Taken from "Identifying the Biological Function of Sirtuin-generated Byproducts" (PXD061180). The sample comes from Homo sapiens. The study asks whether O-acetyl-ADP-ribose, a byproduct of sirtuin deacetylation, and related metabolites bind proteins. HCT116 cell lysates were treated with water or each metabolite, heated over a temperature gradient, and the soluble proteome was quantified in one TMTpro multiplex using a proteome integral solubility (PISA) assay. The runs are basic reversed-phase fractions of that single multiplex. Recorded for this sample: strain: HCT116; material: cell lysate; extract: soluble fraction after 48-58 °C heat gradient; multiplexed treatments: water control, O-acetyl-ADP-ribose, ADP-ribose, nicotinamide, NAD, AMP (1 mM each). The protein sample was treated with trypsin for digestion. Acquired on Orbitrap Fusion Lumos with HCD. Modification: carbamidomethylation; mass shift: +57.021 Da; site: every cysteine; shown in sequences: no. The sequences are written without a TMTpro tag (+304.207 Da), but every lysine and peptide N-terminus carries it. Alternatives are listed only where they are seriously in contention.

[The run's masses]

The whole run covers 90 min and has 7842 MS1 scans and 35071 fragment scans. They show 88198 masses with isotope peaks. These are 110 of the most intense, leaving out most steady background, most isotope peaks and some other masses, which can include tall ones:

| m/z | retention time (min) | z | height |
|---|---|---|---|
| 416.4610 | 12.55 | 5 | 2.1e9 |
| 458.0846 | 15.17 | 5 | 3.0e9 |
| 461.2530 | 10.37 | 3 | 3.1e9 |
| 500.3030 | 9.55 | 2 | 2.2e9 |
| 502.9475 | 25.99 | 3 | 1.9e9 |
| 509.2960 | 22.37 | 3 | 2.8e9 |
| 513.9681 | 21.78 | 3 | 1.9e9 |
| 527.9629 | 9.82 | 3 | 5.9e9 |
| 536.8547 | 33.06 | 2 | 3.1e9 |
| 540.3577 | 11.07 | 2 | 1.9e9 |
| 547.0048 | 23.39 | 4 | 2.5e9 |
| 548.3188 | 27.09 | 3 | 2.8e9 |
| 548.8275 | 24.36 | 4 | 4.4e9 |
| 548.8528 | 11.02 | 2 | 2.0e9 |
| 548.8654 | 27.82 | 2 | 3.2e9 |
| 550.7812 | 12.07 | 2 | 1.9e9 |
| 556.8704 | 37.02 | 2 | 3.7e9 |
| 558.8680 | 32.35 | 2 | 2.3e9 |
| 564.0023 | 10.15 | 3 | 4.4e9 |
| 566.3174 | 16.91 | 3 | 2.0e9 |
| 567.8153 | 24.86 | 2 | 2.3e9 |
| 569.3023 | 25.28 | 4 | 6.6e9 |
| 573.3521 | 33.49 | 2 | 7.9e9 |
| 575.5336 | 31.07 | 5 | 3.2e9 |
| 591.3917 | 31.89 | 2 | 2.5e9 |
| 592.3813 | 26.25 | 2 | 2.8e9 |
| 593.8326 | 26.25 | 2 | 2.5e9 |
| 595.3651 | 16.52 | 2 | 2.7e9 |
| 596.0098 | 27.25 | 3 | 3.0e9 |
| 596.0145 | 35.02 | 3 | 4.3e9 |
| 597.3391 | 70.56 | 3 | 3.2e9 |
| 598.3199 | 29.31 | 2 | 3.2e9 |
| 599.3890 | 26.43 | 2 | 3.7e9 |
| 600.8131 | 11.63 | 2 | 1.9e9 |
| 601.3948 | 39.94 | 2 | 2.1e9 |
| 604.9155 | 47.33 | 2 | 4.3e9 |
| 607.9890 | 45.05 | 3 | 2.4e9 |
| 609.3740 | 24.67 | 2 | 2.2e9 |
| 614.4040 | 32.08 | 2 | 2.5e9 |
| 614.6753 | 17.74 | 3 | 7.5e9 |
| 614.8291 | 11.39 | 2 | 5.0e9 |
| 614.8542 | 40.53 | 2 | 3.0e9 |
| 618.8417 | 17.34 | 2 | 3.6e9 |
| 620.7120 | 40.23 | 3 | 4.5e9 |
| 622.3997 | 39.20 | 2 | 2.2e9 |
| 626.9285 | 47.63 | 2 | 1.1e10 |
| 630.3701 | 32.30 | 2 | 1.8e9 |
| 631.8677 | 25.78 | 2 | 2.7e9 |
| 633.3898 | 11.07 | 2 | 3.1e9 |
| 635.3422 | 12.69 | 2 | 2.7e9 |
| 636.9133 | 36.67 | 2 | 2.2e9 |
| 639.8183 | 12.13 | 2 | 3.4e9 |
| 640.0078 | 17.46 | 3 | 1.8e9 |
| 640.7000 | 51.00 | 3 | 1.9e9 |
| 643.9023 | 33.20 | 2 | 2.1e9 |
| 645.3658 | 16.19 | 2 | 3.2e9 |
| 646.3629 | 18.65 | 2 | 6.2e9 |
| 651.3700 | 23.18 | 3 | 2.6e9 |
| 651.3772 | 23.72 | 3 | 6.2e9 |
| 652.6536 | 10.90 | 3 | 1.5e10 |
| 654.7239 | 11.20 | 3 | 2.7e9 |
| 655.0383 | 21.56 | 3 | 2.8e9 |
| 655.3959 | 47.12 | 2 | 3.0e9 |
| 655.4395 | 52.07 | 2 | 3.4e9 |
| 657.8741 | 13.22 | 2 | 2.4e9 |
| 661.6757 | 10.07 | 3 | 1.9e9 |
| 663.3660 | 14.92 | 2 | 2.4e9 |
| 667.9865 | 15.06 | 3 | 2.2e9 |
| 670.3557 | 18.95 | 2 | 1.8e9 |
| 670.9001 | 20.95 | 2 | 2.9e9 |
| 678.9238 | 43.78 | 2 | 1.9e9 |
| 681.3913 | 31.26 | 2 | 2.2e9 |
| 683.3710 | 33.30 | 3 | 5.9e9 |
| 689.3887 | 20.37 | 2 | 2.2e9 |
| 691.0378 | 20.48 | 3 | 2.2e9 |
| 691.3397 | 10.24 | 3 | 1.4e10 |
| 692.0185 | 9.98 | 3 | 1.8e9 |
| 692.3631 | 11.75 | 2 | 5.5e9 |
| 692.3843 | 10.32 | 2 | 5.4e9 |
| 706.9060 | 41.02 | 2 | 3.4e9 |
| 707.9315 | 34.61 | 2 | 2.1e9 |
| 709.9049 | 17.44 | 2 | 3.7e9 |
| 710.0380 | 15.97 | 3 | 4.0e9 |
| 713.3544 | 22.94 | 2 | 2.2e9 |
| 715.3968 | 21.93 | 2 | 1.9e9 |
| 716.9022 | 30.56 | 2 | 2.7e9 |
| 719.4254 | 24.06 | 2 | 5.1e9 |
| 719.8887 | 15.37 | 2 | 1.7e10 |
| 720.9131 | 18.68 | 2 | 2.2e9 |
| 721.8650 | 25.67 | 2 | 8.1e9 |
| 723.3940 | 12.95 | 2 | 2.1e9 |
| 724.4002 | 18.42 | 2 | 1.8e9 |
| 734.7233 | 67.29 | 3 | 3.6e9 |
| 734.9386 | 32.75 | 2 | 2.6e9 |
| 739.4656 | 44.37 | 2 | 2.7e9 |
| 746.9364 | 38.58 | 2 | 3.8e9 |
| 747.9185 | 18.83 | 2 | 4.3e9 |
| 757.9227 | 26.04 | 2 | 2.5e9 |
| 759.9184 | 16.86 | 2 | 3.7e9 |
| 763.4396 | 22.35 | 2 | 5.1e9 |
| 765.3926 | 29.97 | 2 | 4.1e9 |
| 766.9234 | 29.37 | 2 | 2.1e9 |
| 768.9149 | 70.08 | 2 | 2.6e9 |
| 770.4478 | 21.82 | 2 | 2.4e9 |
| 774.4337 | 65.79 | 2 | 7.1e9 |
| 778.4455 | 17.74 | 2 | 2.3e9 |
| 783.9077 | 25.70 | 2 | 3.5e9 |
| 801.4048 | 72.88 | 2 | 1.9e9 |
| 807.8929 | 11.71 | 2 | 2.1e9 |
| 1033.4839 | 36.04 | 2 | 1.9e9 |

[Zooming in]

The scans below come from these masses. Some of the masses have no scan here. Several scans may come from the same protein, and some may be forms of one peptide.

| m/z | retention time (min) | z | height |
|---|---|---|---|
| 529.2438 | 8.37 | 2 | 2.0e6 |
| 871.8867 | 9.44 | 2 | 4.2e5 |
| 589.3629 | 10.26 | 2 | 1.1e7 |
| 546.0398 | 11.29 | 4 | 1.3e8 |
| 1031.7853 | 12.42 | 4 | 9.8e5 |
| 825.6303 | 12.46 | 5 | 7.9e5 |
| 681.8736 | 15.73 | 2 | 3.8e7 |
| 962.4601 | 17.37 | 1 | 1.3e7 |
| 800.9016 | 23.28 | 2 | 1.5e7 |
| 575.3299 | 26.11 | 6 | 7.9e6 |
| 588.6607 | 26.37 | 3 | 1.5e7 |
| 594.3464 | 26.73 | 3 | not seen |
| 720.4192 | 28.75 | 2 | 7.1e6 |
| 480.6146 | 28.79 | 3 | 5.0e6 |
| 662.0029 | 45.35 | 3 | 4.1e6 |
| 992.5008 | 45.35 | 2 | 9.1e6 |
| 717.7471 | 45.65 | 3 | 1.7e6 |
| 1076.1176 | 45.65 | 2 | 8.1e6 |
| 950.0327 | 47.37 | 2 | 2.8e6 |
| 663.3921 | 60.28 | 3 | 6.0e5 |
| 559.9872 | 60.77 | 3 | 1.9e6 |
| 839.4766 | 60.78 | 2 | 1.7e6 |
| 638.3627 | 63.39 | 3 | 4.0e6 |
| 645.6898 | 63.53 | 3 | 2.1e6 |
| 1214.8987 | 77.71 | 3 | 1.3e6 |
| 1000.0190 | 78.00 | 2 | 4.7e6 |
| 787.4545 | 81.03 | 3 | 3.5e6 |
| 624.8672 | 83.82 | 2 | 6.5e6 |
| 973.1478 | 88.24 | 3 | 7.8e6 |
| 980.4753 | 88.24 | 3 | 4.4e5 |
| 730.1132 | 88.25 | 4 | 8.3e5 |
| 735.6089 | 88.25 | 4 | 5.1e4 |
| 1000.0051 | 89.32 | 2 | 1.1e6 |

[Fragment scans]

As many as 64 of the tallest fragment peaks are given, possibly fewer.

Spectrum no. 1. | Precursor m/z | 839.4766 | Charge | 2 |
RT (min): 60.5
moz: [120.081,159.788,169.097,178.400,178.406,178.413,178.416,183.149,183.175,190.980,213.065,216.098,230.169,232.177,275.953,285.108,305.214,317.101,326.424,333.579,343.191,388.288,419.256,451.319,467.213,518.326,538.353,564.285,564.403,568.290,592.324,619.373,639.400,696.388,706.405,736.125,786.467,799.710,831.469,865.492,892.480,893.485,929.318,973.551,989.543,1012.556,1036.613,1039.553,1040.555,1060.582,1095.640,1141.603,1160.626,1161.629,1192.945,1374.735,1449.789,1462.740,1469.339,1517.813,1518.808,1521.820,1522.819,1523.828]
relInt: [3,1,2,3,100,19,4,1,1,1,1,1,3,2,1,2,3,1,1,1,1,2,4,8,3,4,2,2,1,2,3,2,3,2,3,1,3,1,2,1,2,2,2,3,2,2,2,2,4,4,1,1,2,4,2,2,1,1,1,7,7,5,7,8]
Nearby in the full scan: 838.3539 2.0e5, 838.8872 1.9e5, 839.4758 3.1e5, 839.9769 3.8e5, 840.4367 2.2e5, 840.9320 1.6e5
First choice: NVTSWFTSK
Certainty: 90%
Other candidates: nothing close
Assignments:
- 120.081: immonium F
- 305.214: whole tag
- 419.256: b(1)
- 451.319: y(1)
- 518.326: b(2)
- 538.353: y(2)
- 619.373: b(3)
- 639.400: y(3)
- 706.405: b(4)
- 786.467: y(4)
- 892.480: b(5)
- 1039.553: b(6)
- 1160.626: y(7)

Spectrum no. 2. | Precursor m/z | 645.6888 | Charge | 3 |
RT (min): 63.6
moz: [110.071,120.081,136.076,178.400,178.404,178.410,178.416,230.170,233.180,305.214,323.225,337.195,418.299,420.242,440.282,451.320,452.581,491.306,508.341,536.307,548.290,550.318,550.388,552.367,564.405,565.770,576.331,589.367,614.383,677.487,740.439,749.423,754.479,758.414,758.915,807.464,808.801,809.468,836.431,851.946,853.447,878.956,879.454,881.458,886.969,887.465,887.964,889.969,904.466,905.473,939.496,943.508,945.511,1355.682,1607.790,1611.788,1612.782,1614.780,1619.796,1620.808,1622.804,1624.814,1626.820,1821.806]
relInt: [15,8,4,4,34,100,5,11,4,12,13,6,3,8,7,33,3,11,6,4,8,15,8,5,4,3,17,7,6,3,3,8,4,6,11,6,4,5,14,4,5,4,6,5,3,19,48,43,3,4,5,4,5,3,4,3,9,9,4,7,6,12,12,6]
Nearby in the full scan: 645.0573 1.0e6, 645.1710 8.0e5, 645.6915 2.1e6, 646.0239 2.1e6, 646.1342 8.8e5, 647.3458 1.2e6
First choice: DSTLDAAEEIIK plus a sodium ion in place of a proton (+21.982 Da), site not determined
Certainty: 30%
Other candidates: another sequence or form (prob. 70%)
Assignments:
- 305.214: whole tag
- 420.242: b(1)
- 451.320: y(1)
- 550.318: y(7)++
- 564.405: y(2)
- 677.487: y(3)
- 758.414: y(11)++
- 758.915: y(11)++ iso1
- 836.431: b(5)

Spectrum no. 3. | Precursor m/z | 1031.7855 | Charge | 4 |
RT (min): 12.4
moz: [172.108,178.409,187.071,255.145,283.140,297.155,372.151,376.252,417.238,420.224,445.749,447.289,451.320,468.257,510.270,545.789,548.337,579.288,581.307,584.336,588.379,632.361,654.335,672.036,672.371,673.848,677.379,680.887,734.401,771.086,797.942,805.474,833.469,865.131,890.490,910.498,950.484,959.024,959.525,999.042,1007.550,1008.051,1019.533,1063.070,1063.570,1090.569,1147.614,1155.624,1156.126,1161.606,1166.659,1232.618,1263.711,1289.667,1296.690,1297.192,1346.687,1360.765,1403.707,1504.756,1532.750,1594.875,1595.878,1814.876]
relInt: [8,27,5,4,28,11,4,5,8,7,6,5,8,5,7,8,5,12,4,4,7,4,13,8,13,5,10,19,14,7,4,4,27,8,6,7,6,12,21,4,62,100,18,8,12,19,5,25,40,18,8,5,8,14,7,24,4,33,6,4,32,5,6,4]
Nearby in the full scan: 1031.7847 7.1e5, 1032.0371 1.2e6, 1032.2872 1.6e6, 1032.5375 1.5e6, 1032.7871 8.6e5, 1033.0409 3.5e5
First choice: AATEGVGEAAQGGEPGQPAQPPPQPHPPPPQQQHK
Certainty: 99%
Other candidates: nothing close
Assignments:
- 187.071: internal EG
- 283.140: internal PGQ
- 297.155: internal QPA
- 372.151: internal QGGE
- 376.252: b(1)
- 420.224: internal QPPP
- 447.289: b(2)
- 451.320: y(1)
- 548.337: b(3)
- 579.288: internal PPQQQ
- 588.379: y(2)
- 632.361: y(8)++
- 654.335: internal PPPQPH
- 672.036: y(15)+++
- 672.371: y(9)-NH3++
- 677.379: b(4)
- 680.887: y(9)++
- 734.401: b(5)
- 797.942: y(11)++
- 805.474: a(6)
- 833.469: b(6)
- 890.490: b(7)
- 910.498: y(13)++
- 959.024: y(14)++
- 959.525: y(14)++ iso1
- 999.042: y(15)-NH3++
- 1007.550: y(15)++
- 1008.051: y(15)++ iso1
- 1019.533: b(8)
- 1063.070: y(16)-NH3++
- 1063.570: y(16)-NH3++ iso1
- 1090.569: b(9)
- 1155.624: y(18)++
- 1156.126: y(18)++ iso1
- 1161.606: b(10)
- 1166.659: y(7)
- 1263.711: y(8)
- 1289.667: b(11)
- 1296.690: y(21)++
- 1346.687: b(12)
- 1360.765: y(9)
- 1403.707: b(13)
- 1504.756: a(14)
- 1532.750: b(14)
- 1594.875: y(11)
- 1595.878: y(11) iso1
- 1814.876: b(17)

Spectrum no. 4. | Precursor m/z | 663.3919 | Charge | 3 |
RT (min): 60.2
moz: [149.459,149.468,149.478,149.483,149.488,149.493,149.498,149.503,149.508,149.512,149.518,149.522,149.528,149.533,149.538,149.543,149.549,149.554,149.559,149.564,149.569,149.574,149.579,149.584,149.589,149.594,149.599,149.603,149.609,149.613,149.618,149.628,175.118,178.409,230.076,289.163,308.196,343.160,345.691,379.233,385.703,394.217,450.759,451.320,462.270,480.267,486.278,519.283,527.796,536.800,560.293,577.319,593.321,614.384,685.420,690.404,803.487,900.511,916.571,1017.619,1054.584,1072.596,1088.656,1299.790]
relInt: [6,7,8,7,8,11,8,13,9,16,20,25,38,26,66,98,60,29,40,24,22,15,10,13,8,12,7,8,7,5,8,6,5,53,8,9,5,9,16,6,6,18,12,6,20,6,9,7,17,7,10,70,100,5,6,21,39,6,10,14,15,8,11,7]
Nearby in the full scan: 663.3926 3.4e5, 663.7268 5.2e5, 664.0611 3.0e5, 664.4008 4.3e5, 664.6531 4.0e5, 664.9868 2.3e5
First choice: SSNPPLATILIPPHAR
Certainty: 99%
Other candidates: nothing close
Assignments:
- 175.118: y(1)
- 289.163: y(5)++
- 308.196: internal PPL
- 379.233: internal PPLA
- 480.267: y(4)
- 560.293: y(5)-NH3
- 577.319: y(5)
- 593.321: b(3)
- 690.404: y(6)
- 803.487: y(7)
- 900.511: b(6)
- 916.571: y(8)
- 1017.619: y(9)
- 1054.584: b(8)-H2O
- 1072.596: b(8)
- 1088.656: y(10)

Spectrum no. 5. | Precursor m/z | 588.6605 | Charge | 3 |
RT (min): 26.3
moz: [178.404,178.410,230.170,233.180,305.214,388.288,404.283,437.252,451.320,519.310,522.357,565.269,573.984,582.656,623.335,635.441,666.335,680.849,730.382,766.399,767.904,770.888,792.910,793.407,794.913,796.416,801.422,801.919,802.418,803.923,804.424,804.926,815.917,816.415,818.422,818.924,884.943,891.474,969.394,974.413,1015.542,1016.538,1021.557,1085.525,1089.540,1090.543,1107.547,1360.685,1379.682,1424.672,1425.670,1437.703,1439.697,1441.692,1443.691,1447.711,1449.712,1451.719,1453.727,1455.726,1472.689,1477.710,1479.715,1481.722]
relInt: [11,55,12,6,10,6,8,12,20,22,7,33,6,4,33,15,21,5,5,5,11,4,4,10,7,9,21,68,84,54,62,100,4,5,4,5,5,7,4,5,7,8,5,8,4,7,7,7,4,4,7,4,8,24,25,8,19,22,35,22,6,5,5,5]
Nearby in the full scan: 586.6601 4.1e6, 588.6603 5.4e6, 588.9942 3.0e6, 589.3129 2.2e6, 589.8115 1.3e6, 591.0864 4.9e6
First choice: VDATAETDLAK with a sodium ion in place of a proton (+21.982 Da); the site is not settled
Certainty: 40%
Other candidates: another sequence or form (prob. 60%)
Assignments:
- 305.214: whole tag
- 404.283: b(1)
- 437.252: y(5)++
- 451.320: y(1)
- 519.310: b(2)
- 522.357: y(2)
- 582.656: prec-H2O+++
- 623.335: y(9)++
- 635.441: y(3)
- 680.849: y(10)++
- 891.474: b(6)
- 1360.685: y(10)

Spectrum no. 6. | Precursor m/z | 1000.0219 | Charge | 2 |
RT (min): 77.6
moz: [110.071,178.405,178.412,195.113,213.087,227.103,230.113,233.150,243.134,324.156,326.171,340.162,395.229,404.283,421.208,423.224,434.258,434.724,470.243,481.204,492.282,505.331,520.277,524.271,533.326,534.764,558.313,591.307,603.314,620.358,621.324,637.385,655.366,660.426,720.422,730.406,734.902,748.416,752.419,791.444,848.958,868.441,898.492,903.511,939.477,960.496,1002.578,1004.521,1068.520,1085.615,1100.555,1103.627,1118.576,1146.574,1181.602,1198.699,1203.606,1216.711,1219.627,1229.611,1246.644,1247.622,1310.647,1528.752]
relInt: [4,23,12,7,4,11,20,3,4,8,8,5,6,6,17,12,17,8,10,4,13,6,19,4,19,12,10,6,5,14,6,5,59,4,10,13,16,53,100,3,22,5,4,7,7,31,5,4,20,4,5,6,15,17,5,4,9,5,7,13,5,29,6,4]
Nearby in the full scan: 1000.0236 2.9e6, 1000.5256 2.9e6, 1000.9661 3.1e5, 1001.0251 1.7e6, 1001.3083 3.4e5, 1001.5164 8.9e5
First choice: EVSQPDWTPPPEVTL
Certainty: 99%
Other candidates: nothing close
Assignments:
- 195.113: internal PP
- 213.087: internal PD
- 227.103: internal PE
- 233.150: y(2)
- 324.156: internal PPE
- 326.171: internal PEV
- 421.208: internal PPPE
- 423.224: internal PPEV
- 434.258: b(1)
- 505.331: a(2)
- 520.277: internal PPPEV
- 524.271: internal PPEVT
- 533.326: b(2)
- 558.313: y(5)
- 620.358: b(3)
- 621.324: internal PPPEVT
- 655.366: y(6)
- 720.422: a(4)
- 730.406: b(4)-H2O
- 748.416: b(4)
- 752.419: y(7)
- 960.496: b(6)
- 1118.576: a(7)
- 1146.574: b(7)
- 1219.627: a(8)
- 1229.611: b(8)-H2O
- 1247.622: b(8)

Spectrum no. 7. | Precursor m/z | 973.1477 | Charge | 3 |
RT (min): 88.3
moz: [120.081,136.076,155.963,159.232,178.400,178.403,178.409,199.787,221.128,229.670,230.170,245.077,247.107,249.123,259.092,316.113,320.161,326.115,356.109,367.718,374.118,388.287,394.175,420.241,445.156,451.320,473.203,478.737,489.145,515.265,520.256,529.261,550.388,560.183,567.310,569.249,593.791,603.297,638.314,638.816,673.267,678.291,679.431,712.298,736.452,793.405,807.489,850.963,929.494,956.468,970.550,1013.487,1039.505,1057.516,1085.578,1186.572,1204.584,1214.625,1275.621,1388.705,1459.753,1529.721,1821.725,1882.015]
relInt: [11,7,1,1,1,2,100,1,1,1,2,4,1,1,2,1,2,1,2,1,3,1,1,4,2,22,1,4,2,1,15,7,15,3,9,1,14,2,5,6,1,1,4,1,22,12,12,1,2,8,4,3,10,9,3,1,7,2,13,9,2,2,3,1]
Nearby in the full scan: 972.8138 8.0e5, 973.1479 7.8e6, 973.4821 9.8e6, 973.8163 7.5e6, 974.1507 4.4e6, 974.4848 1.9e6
First choice: DFPEYTFAIADEEDYAGEVK
Certainty: 99%
Other candidates: nothing close
Assignments:
- 120.081: immonium F
- 136.076: immonium Y
- 221.128: internal TF-CO
- 245.077: internal DE
- 249.123: internal TF
- 259.092: internal EE
- 316.113: internal ADE
- 320.161: internal TFA
- 356.109: internal DEE-H2O
- 374.118: internal DEE
- 420.241: b(1)
- 445.156: internal ADEE
- 451.320: y(1)
- 489.145: internal DEED
- 550.388: y(2)
- 567.310: b(2)
- 679.431: y(3)
- 736.452: y(4)
- 793.405: b(4)
- 807.489: y(5)
- 956.468: b(5)
- 970.550: y(6)
- 1039.505: b(6)-H2O
- 1057.516: b(6)
- 1085.578: y(7)
- 1186.572: b(7)-H2O
- 1204.584: b(7)
- 1214.625: y(8)
- 1275.621: b(8)
- 1388.705: b(9)
- 1459.753: b(10)
- 1529.721: y(11)

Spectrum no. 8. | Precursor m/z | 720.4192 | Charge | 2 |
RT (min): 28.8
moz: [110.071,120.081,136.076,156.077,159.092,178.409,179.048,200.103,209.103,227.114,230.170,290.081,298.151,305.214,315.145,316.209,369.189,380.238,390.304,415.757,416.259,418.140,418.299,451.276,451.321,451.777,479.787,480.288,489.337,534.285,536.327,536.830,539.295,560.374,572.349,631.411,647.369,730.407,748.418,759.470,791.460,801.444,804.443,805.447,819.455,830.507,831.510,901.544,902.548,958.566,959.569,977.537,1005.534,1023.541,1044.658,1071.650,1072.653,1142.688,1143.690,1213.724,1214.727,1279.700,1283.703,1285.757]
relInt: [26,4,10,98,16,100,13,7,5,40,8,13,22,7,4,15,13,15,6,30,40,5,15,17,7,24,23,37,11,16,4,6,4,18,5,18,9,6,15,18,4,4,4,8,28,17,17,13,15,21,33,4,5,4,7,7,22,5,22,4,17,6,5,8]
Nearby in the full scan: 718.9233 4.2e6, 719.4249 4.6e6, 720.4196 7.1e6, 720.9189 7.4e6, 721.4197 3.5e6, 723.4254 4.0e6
First choice: LAAAQAAGLAAAH
Certainty: 99%
Other candidates: nothing close
Assignments:
- 110.071: immonium H
- 156.077: y(1)
- 200.103: internal AAG
- 209.103: y(2)-H2O
- 227.114: y(2)
- 298.151: y(3)
- 305.214: whole tag
- 369.189: y(4)
- 390.304: a(1)
- 418.299: b(1)
- 489.337: b(2)
- 539.295: y(6)
- 560.374: b(3)
- 631.411: b(4)
- 759.470: b(5)
- 830.507: b(6)
- 831.510: b(6) iso1
- 901.544: b(7)
- 958.566: b(8)
- 1071.650: b(9)
- 1142.688: b(10)
- 1213.724: b(11)

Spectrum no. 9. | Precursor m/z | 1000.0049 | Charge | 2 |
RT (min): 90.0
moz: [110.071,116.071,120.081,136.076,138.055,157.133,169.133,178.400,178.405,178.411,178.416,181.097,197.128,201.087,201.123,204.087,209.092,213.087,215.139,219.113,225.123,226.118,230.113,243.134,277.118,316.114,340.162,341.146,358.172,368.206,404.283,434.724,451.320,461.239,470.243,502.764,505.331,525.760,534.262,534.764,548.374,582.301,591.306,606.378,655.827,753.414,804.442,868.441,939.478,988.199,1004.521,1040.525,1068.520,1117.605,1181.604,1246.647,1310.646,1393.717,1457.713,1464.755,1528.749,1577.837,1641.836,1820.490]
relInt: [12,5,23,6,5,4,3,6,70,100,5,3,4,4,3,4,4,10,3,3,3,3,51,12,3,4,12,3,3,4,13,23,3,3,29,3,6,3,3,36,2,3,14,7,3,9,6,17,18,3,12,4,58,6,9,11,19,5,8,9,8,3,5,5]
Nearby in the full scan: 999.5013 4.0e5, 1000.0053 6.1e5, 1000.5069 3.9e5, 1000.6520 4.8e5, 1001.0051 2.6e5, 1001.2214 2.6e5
First choice: no confident match

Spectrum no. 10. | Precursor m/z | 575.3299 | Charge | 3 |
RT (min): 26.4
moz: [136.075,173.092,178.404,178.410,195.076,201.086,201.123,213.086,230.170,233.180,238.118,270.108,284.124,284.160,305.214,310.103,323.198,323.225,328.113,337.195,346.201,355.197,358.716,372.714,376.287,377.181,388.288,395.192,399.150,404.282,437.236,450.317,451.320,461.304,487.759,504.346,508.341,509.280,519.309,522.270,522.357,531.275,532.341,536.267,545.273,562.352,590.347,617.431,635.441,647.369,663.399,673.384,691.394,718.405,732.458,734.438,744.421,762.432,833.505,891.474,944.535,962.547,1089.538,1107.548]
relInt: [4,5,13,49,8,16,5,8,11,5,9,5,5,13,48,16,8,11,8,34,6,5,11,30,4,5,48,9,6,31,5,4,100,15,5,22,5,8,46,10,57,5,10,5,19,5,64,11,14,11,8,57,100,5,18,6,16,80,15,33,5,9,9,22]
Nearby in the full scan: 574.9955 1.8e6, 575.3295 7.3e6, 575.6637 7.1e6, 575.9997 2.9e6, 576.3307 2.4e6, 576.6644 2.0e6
First choice: VDATAETD[Dehydrated]LAK
Certainty: 70%
Other candidates: VDATAET[Dehydrated]DLAK (prob. 15%)
Assignments under the best match:
- 173.092: internal AT
- 201.086: internal AE
- 305.214: whole tag
- 310.103: internal ETD[Dehydrated]-H2O
- 328.113: internal ETD[Dehydrated]
- 376.287: a(1)
- 399.150: internal AETD[Dehydrated]
- 404.282: b(1)
- 451.320: y(1)
- 504.346: y(2)-H2O
- 519.309: b(2)
- 522.357: y(2)
- 562.352: a(3)
- 590.347: b(3)
- 617.431: y(3)-H2O
- 635.441: y(3)
- 663.399: a(4)
- 673.384: b(4)-H2O
- 691.394: b(4)
- 732.458: y(4)
- 734.438: a(5)
- 744.421: b(5)-H2O
- 762.432: b(5)
- 833.505: y(5)
- 891.474: b(6)
- 944.535: y(6)-H2O
- 962.547: y(6)
- 1089.538: b(8)

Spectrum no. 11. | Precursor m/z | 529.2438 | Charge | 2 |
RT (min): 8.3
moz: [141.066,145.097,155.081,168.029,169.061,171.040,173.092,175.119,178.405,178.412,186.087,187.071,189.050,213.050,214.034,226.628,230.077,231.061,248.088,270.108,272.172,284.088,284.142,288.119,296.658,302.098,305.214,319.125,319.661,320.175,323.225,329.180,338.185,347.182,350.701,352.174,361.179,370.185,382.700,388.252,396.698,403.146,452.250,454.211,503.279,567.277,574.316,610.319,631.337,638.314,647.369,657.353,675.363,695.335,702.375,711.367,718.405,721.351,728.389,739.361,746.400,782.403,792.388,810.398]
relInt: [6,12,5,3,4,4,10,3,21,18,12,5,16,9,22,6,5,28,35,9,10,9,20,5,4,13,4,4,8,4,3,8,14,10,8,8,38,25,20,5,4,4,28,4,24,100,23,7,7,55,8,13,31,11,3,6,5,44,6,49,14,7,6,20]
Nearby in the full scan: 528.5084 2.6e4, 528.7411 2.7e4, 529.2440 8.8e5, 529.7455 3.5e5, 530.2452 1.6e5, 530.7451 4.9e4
First choice: M[Oxidation]DATAND
Certainty: 99%
Other candidates: nothing close
Assignments:
- 145.097: internal AT-CO
- 155.081: internal AT-H2O
- 173.092: internal AT
- 186.087: internal AN
- 187.071: internal DA
- 230.077: y(2)-H2O
- 231.061: y(2)-NH3
- 248.088: y(2)
- 270.108: internal DAT-H2O
- 288.119: internal DAT
- 302.098: y(3)-NH3
- 305.214: whole tag
- 319.125: y(3)
- 403.146: y(4)-NH3
- 452.250: b(1)
- 503.279: b(2)-CH4SO
- 567.277: b(2)
- 574.316: b(3)-CH4SO
- 610.319: a(3)
- 638.314: b(3)
- 675.363: b(4)-CH4SO
- 711.367: a(4)
- 721.351: b(4)-H2O
- 739.361: b(4)
- 746.400: b(5)-CH4SO
- 782.403: a(5)
- 792.388: b(5)-H2O
- 810.398: b(5)

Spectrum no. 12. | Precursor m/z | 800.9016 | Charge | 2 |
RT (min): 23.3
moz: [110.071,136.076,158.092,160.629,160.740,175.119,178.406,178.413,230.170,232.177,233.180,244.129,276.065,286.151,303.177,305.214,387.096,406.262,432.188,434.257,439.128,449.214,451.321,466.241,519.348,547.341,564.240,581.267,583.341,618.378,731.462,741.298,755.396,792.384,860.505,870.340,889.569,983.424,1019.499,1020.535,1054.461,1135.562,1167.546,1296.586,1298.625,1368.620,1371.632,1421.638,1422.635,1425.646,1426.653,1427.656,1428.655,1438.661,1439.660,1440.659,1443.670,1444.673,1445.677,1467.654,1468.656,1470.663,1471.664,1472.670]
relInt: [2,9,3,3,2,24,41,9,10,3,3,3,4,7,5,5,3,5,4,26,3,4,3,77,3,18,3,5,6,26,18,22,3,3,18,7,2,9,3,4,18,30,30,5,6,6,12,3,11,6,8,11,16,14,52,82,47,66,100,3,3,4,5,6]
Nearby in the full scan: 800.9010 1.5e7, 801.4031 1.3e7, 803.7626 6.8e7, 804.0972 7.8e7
First choice: ELALECDYQR
Certainty: 99%
Other candidates: nothing close
Assignments:
- 136.076: immonium Y
- 158.092: y(1)-NH3
- 175.119: y(1)
- 286.151: y(2)-NH3
- 303.177: y(2)
- 305.214: whole tag
- 406.262: a(1)
- 434.257: b(1)
- 439.128: internal CDY
- 449.214: y(3)-NH3
- 466.241: y(3)
- 519.348: a(2)
- 547.341: b(2)
- 564.240: y(4)-NH3
- 581.267: y(4)
- 618.378: b(3)
- 731.462: b(4)
- 741.298: y(5)
- 792.384: prec-NH3++
- 860.505: b(5)
- 870.340: y(6)
- 983.424: y(7)
- 1020.535: b(6)
- 1054.461: y(8)
- 1135.562: b(7)
- 1167.546: y(9)
- 1298.625: b(8)

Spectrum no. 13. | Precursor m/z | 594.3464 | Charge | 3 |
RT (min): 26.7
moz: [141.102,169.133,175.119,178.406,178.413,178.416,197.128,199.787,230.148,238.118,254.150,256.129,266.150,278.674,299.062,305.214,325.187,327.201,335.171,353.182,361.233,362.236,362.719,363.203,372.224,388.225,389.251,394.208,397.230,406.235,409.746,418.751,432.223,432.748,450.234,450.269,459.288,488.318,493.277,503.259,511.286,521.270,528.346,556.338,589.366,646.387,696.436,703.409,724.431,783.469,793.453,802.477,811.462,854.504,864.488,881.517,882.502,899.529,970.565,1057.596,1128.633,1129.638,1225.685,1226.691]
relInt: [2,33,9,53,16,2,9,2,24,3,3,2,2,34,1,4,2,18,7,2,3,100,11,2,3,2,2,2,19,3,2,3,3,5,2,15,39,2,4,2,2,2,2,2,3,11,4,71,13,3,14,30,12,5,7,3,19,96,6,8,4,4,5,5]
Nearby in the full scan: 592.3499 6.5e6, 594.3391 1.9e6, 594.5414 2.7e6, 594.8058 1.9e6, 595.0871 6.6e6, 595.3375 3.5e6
First choice: GPPPASAPVGGTVTLR
Certainty: 99%
Other candidates: nothing close
Assignments:
- 169.133: internal PV-CO
- 175.119: y(1)
- 197.128: internal PV
- 238.118: internal PAS-H2O
- 254.150: internal PVG
- 256.129: internal PAS
- 266.150: internal PPA
- 305.214: whole tag
- 325.187: internal APVG
- 353.182: internal PPAS
- 362.236: b(1)
- 363.203: internal PPPA
- 372.224: y(3)-NH3
- 389.251: y(3)
- 450.234: internal PPPAS
- 450.269: y(9)++
- 459.288: b(2)
- 488.318: y(4)
- 511.286: internal PVGGTV
- 521.270: internal PPPASA
- 528.346: a(3)
- 556.338: b(3)
- 589.366: y(5)
- 646.387: y(6)
- 696.436: a(5)
- 703.409: y(7)
- 724.431: b(5)
- 783.469: a(6)
- 793.453: b(6)-H2O
- 802.477: y(8)
- 811.462: b(6)
- 854.504: a(7)
- 864.488: b(7)-H2O
- 881.517: y(9)-H2O
- 882.502: b(7)
- 899.529: y(9)
- 970.565: y(10)
- 1057.596: y(11)
- 1128.633: y(12)
- 1129.638: y(12) iso1
- 1225.685: y(13)
- 1226.691: y(13) iso1

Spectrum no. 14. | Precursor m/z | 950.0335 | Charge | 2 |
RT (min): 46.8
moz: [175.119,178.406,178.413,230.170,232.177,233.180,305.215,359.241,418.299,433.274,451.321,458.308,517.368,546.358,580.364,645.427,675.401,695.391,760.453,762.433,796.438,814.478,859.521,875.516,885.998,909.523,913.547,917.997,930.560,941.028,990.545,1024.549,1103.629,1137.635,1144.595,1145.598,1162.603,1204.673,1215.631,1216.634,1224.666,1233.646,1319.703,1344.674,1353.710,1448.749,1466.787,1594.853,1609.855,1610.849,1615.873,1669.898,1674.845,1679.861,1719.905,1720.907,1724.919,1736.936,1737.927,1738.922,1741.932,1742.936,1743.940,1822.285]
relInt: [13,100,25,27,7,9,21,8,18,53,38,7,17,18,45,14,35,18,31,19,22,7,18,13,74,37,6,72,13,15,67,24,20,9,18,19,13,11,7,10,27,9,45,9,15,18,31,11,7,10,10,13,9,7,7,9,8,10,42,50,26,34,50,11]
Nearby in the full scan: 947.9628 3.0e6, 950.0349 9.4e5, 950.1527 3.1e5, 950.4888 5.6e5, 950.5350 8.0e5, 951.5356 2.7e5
First choice: QLESLDLTDEK
Certainty: 99%
Other candidates: nothing close
Assignments:
- 305.215: whole tag
- 433.274: b(1)
- 451.321: y(1)
- 546.358: b(2)
- 580.364: y(2)
- 675.401: b(3)
- 695.391: y(3)
- 762.433: b(4)
- 796.438: y(4)
- 875.516: b(5)
- 909.523: y(5)
- 941.028: prec-H2O++
- 990.545: b(6)
- 1024.549: y(6)
- 1103.629: b(7)
- 1137.635: y(7)
- 1204.673: b(8)
- 1224.666: y(8)
- 1319.703: b(9)
- 1353.710: y(9)
- 1448.749: b(10)
- 1466.787: y(10)

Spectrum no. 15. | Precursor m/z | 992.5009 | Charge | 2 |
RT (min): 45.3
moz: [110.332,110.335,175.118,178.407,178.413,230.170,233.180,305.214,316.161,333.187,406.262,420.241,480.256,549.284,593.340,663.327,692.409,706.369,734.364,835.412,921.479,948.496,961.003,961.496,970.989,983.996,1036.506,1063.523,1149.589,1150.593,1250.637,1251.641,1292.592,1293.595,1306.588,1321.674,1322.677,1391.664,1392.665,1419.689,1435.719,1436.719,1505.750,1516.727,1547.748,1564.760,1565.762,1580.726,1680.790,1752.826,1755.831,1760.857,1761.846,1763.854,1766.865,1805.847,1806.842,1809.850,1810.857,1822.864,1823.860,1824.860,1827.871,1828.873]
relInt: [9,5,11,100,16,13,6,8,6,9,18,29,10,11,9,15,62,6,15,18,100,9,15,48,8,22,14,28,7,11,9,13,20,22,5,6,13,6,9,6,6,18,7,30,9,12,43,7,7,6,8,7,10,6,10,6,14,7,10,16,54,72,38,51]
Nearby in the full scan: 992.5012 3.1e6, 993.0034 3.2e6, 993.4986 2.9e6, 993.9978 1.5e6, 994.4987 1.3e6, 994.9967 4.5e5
First choice: DENATLDGGDVLFTGR
Certainty: 99%
Other candidates: nothing close
Assignments:
- 175.118: y(1)
- 305.214: whole tag
- 316.161: y(3)-NH3
- 333.187: y(3)
- 420.241: b(1)
- 480.256: y(4)
- 549.284: b(2)
- 593.340: y(5)
- 663.327: b(3)
- 692.409: y(6)
- 706.369: a(4)
- 734.364: b(4)
- 835.412: b(5)
- 921.479: y(9)
- 948.496: b(6)
- 983.996: prec-NH3++
- 1036.506: y(10)
- 1063.523: b(7)
- 1149.589: y(11)
- 1250.637: y(12)
- 1251.641: y(12) iso1
- 1292.592: b(10)
- 1293.595: b(10) iso1
- 1321.674: y(13)
- 1391.664: b(11)
- 1392.665: b(11) iso1
- 1435.719: y(14)
- 1564.760: y(15)

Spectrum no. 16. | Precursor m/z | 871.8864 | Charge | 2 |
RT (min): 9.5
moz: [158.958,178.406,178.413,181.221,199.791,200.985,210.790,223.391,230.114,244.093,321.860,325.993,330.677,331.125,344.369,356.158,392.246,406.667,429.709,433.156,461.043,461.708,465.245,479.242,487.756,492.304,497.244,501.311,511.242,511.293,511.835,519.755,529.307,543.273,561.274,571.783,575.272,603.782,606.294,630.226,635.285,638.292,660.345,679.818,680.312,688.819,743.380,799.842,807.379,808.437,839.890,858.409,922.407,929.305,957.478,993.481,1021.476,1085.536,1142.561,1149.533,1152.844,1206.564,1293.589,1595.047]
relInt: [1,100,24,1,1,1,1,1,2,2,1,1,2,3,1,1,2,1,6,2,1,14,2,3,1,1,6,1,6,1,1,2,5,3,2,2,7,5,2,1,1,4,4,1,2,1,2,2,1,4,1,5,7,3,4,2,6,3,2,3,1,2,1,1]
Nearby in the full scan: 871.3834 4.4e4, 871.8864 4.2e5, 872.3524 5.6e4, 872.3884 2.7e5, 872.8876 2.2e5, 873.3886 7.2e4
First choice: SHMM[Oxidation]DVQGSTQDS
Certainty: 98%
Other candidates: nothing close
Assignments:
- 331.125: y(3)-H2O
- 392.246: b(1)
- 433.156: y(4)-NH3
- 501.311: a(2)
- 511.242: b(6)++
- 511.293: b(2)-H2O
- 529.307: b(2)
- 575.272: b(7)++
- 603.782: b(8)++
- 638.292: b(9)-H2O++
- 660.345: b(3)
- 688.819: b(10)-H2O++
- 743.380: b(4)-CH4SO
- 807.379: b(4)
- 839.890: prec-CH4SO++
- 858.409: b(5)-CH4SO
- 922.407: b(5)
- 957.478: b(6)-CH4SO
- 993.481: a(6)
- 1021.476: b(6)
- 1085.536: b(7)-CH4SO
- 1142.561: b(8)-CH4SO
- 1149.533: b(7)
- 1206.564: b(8)
- 1293.589: b(9)

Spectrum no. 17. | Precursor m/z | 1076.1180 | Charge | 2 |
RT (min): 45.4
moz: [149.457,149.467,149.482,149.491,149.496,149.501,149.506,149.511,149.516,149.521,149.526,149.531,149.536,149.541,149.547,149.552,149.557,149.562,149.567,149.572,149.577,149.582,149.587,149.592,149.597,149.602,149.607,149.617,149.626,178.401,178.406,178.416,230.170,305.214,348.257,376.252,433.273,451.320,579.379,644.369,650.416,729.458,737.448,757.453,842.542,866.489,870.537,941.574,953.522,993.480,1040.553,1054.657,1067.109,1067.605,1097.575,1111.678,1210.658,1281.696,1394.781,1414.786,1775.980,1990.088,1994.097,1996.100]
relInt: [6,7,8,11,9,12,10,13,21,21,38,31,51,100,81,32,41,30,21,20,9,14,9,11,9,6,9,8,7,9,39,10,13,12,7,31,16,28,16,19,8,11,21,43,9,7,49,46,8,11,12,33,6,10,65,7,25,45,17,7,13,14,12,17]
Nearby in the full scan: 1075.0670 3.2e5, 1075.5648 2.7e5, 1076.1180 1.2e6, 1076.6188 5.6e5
First choice: AGPNLIAIGSSESAQK
Certainty: 99%
Other candidates: nothing close
Assignments:
- 305.214: whole tag
- 348.257: a(1)
- 376.252: b(1)
- 433.273: b(2)
- 451.320: y(1)
- 579.379: y(2)
- 644.369: b(4)
- 650.416: y(3)
- 729.458: a(5)
- 737.448: y(4)
- 757.453: b(5)
- 842.542: a(6)
- 866.489: y(5)
- 870.537: b(6)
- 941.574: b(7)
- 953.522: y(6)
- 1040.553: y(7)
- 1054.657: b(8)
- 1067.109: prec-H2O++
- 1067.605: prec-NH3++
- 1097.575: y(8)
- 1111.678: b(9)
- 1210.658: y(9)
- 1281.696: y(10)
- 1394.781: y(11)
- 1414.786: b(12)
- 1775.980: y(15)

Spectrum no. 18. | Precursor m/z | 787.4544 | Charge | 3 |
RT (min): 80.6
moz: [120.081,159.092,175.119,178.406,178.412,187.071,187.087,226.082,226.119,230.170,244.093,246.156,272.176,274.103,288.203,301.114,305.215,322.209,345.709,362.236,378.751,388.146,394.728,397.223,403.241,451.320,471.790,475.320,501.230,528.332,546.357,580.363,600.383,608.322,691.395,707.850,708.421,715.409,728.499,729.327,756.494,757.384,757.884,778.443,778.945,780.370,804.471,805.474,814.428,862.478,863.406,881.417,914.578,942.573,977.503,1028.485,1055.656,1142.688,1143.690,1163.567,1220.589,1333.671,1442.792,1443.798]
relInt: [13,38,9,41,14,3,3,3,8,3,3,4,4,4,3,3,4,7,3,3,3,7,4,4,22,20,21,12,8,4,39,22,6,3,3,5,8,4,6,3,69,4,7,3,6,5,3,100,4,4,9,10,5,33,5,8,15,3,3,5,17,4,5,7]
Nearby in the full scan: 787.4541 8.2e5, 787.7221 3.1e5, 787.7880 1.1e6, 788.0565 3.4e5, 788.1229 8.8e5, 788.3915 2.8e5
First choice: GIAPIWISGENIPQEK
Certainty: 99%
Other candidates: nothing close
Assignments:
- 159.092: immonium W
- 187.071: internal GE
- 226.082: internal EN-H2O
- 226.119: internal PQ
- 244.093: internal EN
- 274.103: internal SGE
- 301.114: internal GEN
- 305.215: whole tag
- 345.709: y(3)-H2O++
- 362.236: b(1)
- 388.146: internal SGEN
- 394.728: y(4)-NH3++
- 397.223: internal PIW
- 403.241: y(4)++
- 451.320: y(1)
- 475.320: b(2)
- 546.357: b(3)
- 580.363: y(2)
- 691.395: y(3)-NH3
- 708.421: y(3)
- 728.499: a(5)
- 756.494: b(5)
- 805.474: y(4)
- 914.578: a(6)
- 942.573: b(6)
- 1055.656: b(7)
- 1142.688: b(8)
- 1143.690: b(8) iso1
- 1442.792: b(11)
- 1443.798: b(11) iso1

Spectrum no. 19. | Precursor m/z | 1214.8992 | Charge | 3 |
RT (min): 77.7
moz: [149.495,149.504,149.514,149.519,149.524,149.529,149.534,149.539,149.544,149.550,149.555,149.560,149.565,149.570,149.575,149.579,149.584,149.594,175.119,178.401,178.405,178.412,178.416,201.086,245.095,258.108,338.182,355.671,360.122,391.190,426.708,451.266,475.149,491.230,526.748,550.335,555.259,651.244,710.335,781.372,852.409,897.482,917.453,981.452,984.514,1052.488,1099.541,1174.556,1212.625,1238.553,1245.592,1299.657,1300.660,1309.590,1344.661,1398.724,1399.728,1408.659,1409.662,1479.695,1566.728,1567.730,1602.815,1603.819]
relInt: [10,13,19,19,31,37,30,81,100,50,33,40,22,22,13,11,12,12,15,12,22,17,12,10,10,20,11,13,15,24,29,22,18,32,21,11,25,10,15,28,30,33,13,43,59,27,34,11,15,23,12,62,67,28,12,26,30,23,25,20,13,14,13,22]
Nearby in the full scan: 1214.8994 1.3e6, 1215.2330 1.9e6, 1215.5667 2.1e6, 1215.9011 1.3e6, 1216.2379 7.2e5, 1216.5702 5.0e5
First choice: EEM[Oxidation]AAEAGEAVASPM[Oxidation]DDGFVSLDSPSYVLYR
Certainty: 99%
Other candidates: nothing close
Assignments:
- 175.119: y(1)
- 258.108: internal EAG
- 338.182: y(2)
- 360.122: internal PM[Oxidation]D
- 451.266: y(3)
- 475.149: internal PM[Oxidation]DD
- 550.335: y(4)
- 710.335: b(3)
- 781.372: b(4)
- 852.409: b(5)
- 897.482: y(7)
- 917.453: b(6)-CH4SO
- 981.452: b(6)
- 984.514: y(8)
- 1052.488: b(7)
- 1099.541: y(9)
- 1174.556: b(9)-CH4SO
- 1212.625: y(10)
- 1238.553: b(9)
- 1245.592: b(10)-CH4SO
- 1299.657: y(11)
- 1300.660: y(11) iso1
- 1309.590: b(10)
- 1344.661: b(11)-CH4SO
- 1398.724: y(12)
- 1399.728: y(12) iso1
- 1408.659: b(11)
- 1409.662: b(11) iso1
- 1479.695: b(12)
- 1566.728: b(13)
- 1567.730: b(13) iso1
- 1602.815: y(14)
- 1603.819: y(14) iso1

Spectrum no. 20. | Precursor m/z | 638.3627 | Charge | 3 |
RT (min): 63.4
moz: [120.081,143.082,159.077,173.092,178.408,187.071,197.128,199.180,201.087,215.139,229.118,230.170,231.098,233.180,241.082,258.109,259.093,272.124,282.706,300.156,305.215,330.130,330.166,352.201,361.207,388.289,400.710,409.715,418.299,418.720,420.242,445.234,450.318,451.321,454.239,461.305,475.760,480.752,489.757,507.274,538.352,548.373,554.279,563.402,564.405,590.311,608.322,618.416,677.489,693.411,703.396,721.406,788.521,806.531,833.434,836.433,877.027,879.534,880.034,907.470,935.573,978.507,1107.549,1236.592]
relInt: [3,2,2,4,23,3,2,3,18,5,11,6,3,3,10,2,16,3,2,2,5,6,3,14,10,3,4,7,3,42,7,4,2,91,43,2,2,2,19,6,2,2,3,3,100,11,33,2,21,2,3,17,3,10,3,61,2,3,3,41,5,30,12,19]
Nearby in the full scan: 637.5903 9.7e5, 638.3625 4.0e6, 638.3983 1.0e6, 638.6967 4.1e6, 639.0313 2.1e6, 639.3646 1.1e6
First choice: DSTLDAAEEIIK
Certainty: 99%
Other candidates: nothing close
Assignments:
- 143.082: internal AA
- 159.077: internal DA-CO
- 173.092: internal AE-CO
- 187.071: internal DA
- 197.128: internal TL-H2O
- 201.087: internal AE
- 215.139: internal TL
- 229.118: internal LD
- 231.098: internal EE-CO
- 241.082: internal EE-H2O
- 258.109: internal DAA
- 259.093: internal EE
- 272.124: internal AAE
- 282.706: y(2)++
- 300.156: internal LDA
- 305.215: whole tag
- 330.130: internal AEE
- 330.166: internal TLD
- 420.242: b(1)
- 451.321: y(1)
- 507.274: b(2)
- 564.405: y(2)
- 590.311: b(3)-H2O
- 608.322: b(3)
- 677.489: y(3)
- 693.411: a(4)
- 703.396: b(4)-H2O
- 721.406: b(4)
- 788.521: y(4)-H2O
- 806.531: y(4)
- 836.433: b(5)
- 907.470: b(6)
- 935.573: y(5)
- 978.507: b(7)
- 1107.549: b(8)
- 1236.592: b(9)

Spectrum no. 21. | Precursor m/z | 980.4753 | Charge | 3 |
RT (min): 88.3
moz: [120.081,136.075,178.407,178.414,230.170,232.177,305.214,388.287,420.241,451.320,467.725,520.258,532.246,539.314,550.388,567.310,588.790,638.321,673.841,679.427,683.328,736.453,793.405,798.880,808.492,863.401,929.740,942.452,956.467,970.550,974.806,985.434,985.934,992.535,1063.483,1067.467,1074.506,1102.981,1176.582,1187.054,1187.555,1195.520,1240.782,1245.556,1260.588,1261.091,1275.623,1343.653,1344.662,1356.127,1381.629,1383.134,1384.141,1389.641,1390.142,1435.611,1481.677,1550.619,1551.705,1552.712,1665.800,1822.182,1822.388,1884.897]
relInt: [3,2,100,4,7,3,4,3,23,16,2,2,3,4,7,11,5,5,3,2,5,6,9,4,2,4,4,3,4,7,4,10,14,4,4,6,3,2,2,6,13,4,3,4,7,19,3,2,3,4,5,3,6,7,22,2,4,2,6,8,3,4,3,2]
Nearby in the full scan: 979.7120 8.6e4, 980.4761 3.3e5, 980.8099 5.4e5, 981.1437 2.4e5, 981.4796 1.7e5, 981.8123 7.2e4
Against scan 7, this peptide measures about 21.98 Da heavier. Shared peaks include scan 7's b(4), b(5), b(8), y(1), y(2), y(3), y(4) and y(6). Moved by the same mass: scan 7's y(11) to 1551.705.
First choice: DFPEYTFAIADEEDYAGEVK with a sodium ion in place of a proton (+21.982 Da) (unlocalised)
Certainty: 90%
Other candidates: nothing close
Assignments:
- 120.081: immonium F
- 136.075: immonium Y
- 305.214: whole tag
- 420.241: b(1)
- 451.320: y(1)
- 539.314: a(2)
- 550.388: y(2)
- 567.310: b(2)
- 679.427: y(3)
- 736.453: y(4)
- 793.405: b(4)
- 956.467: b(5)
- 970.550: y(6)
- 974.806: prec-NH3+++
- 1187.054: y(18)++
- 1187.555: y(18)++ iso1
- 1260.588: y(19)++
- 1261.091: y(19)++ iso1
- 1275.623: b(8)
- 1343.653: y(9)
- 1344.662: y(9) iso1
- 1551.705: y(11)
- 1552.712: y(11) iso1

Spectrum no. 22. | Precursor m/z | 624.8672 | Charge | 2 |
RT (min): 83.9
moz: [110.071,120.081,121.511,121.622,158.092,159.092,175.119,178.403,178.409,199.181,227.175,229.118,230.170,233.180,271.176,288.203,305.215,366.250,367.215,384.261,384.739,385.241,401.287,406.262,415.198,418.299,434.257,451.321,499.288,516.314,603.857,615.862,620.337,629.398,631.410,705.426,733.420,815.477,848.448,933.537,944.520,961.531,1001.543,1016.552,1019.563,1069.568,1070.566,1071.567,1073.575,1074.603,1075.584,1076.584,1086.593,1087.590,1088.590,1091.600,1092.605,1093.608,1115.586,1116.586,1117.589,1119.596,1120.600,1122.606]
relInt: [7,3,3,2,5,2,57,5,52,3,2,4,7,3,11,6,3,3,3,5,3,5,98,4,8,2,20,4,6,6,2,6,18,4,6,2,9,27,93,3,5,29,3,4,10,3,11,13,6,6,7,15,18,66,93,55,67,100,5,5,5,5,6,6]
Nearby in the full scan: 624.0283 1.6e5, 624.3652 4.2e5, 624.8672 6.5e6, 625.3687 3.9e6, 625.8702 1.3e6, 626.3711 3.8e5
First choice: EWLDLLR
Certainty: 99%
Other candidates: nothing close
Assignments:
- 158.092: y(1)-NH3
- 159.092: immonium W
- 175.119: y(1)
- 271.176: y(2)-NH3
- 288.203: y(2)
- 305.215: whole tag
- 384.261: y(3)-NH3
- 401.287: y(3)
- 406.262: a(1)
- 415.198: internal WLD
- 434.257: b(1)
- 499.288: y(4)-NH3
- 516.314: y(4)
- 615.862: prec-H2O++
- 620.337: b(2)
- 629.398: y(5)
- 705.426: a(3)
- 733.420: b(3)
- 815.477: y(6)
- 848.448: b(4)
- 933.537: a(5)
- 961.531: b(5)

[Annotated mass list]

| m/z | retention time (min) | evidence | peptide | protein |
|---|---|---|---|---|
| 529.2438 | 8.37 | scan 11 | M[Oxidation]DATAND | PDIA4 (or a close relative) |
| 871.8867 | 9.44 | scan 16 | SHMM[Oxidation]DVQGSTQDS | PDIA4 |
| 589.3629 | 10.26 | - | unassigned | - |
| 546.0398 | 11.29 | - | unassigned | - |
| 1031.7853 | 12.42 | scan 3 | AATEGVGEAAQGGEPGQPAQPPPQPHPPPPQQQHK | FNTA |
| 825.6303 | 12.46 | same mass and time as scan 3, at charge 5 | AATEGVGEAAQGGEPGQPAQPPPQPHPPPPQQQHK | FNTA |
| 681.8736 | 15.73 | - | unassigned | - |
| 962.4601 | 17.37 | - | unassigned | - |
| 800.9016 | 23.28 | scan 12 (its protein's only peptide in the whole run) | ELALECDYQR | COQ8A (rests on one peptide) |
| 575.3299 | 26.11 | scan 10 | VDATAETD[Dehydrated]LAK (site uncertain) | PDIA4 |
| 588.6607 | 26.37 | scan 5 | VDATAETDLAK + a sodium ion in place of a proton (+21.982 Da) (site open) (only a guess) | PDIA4, if the peptide is right |
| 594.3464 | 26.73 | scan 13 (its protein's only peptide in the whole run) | GPPPASAPVGGTVTLR | WWC3 (rests on one peptide) |
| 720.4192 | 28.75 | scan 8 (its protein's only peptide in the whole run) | LAAAQAAGLAAAH | BLOC1S3 (rests on one peptide) |
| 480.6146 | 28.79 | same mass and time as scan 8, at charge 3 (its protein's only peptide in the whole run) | LAAAQAAGLAAAH | BLOC1S3 (rests on one peptide) |
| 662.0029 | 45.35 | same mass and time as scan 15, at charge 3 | DENATLDGGDVLFTGR | DDAH1 |
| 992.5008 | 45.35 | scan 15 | DENATLDGGDVLFTGR | DDAH1 |
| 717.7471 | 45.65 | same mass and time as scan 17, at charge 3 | AGPNLIAIGSSESAQK | DDAH1 |
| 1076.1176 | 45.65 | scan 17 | AGPNLIAIGSSESAQK | DDAH1 |
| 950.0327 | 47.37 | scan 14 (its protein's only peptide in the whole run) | QLESLDLTDEK | FAM118B (rests on one peptide) |
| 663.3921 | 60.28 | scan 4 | SSNPPLATILIPPHAR | GSK3B |
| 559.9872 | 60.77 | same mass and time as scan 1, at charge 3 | NVTSWFTSK | INPPL1 |
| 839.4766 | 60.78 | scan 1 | NVTSWFTSK | INPPL1 |
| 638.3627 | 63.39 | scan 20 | DSTLDAAEEIIK | KYAT3 |
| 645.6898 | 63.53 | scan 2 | DSTLDAAEEIIK with a sodium ion in place of a proton (+21.982 Da); the site is not settled (only a guess) | KYAT3, if the peptide is right |
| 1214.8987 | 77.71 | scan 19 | EEM[Oxidation]AAEAGEAVASPM[Oxidation]DDGFVSLDSPSYVLYR | FNTA |
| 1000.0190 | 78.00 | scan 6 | EVSQPDWTPPPEVTL | PDIA4 |
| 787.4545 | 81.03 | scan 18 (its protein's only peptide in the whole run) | GIAPIWISGENIPQEK | PDCD2 (rests on one peptide) |
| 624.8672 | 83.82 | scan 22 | EWLDLLR | INPPL1 |
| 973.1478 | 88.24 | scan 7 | DFPEYTFAIADEEDYAGEVK | PDIA4 |
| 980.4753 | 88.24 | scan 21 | DFPEYTFAIADEEDYAGEVK + a sodium ion in place of a proton (+21.982 Da) (site open) | PDIA4 |
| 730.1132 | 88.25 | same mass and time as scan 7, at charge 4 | DFPEYTFAIADEEDYAGEVK | PDIA4 |
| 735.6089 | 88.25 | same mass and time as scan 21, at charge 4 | DFPEYTFAIADEEDYAGEVK plus a sodium ion in place of a proton (+21.982 Da), site not determined | PDIA4 |
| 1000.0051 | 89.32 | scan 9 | unassigned | - |

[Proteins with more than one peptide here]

- Scans 1 and 22: 2 peptides of Phosphatidylinositol 3,4,5-trisphosphate 5-phosphatase 2 (INPPL1, O15357). These scans cover residues 441-449 and 480-486 of its 1258 residues.
- Scans 3 and 19: 2 peptides of Protein farnesyltransferase/geranylgeranyltransferase type-1 subunit alpha (FNTA, P49354). These scans cover residues 2-67 of its 379 residues.
- Scans 6, 7, 10, 11, 16 and 21: 5 peptides of Protein disulfide-isomerase A4 (PDIA4, P13667). These scans cover residues 166-180, 235-245, 371-383, 444-463 and 583-589 of its 645 residues. 1 of the peptides could also come from a close relative. Scan 5 may belong here too.
- Scans 15 and 17: 2 peptides of N(G),N(G)-dimethylarginine dimethylaminohydrolase 1 (DDAH1, O94760). These scans cover residues 121-136 and 181-196 of its 285 residues.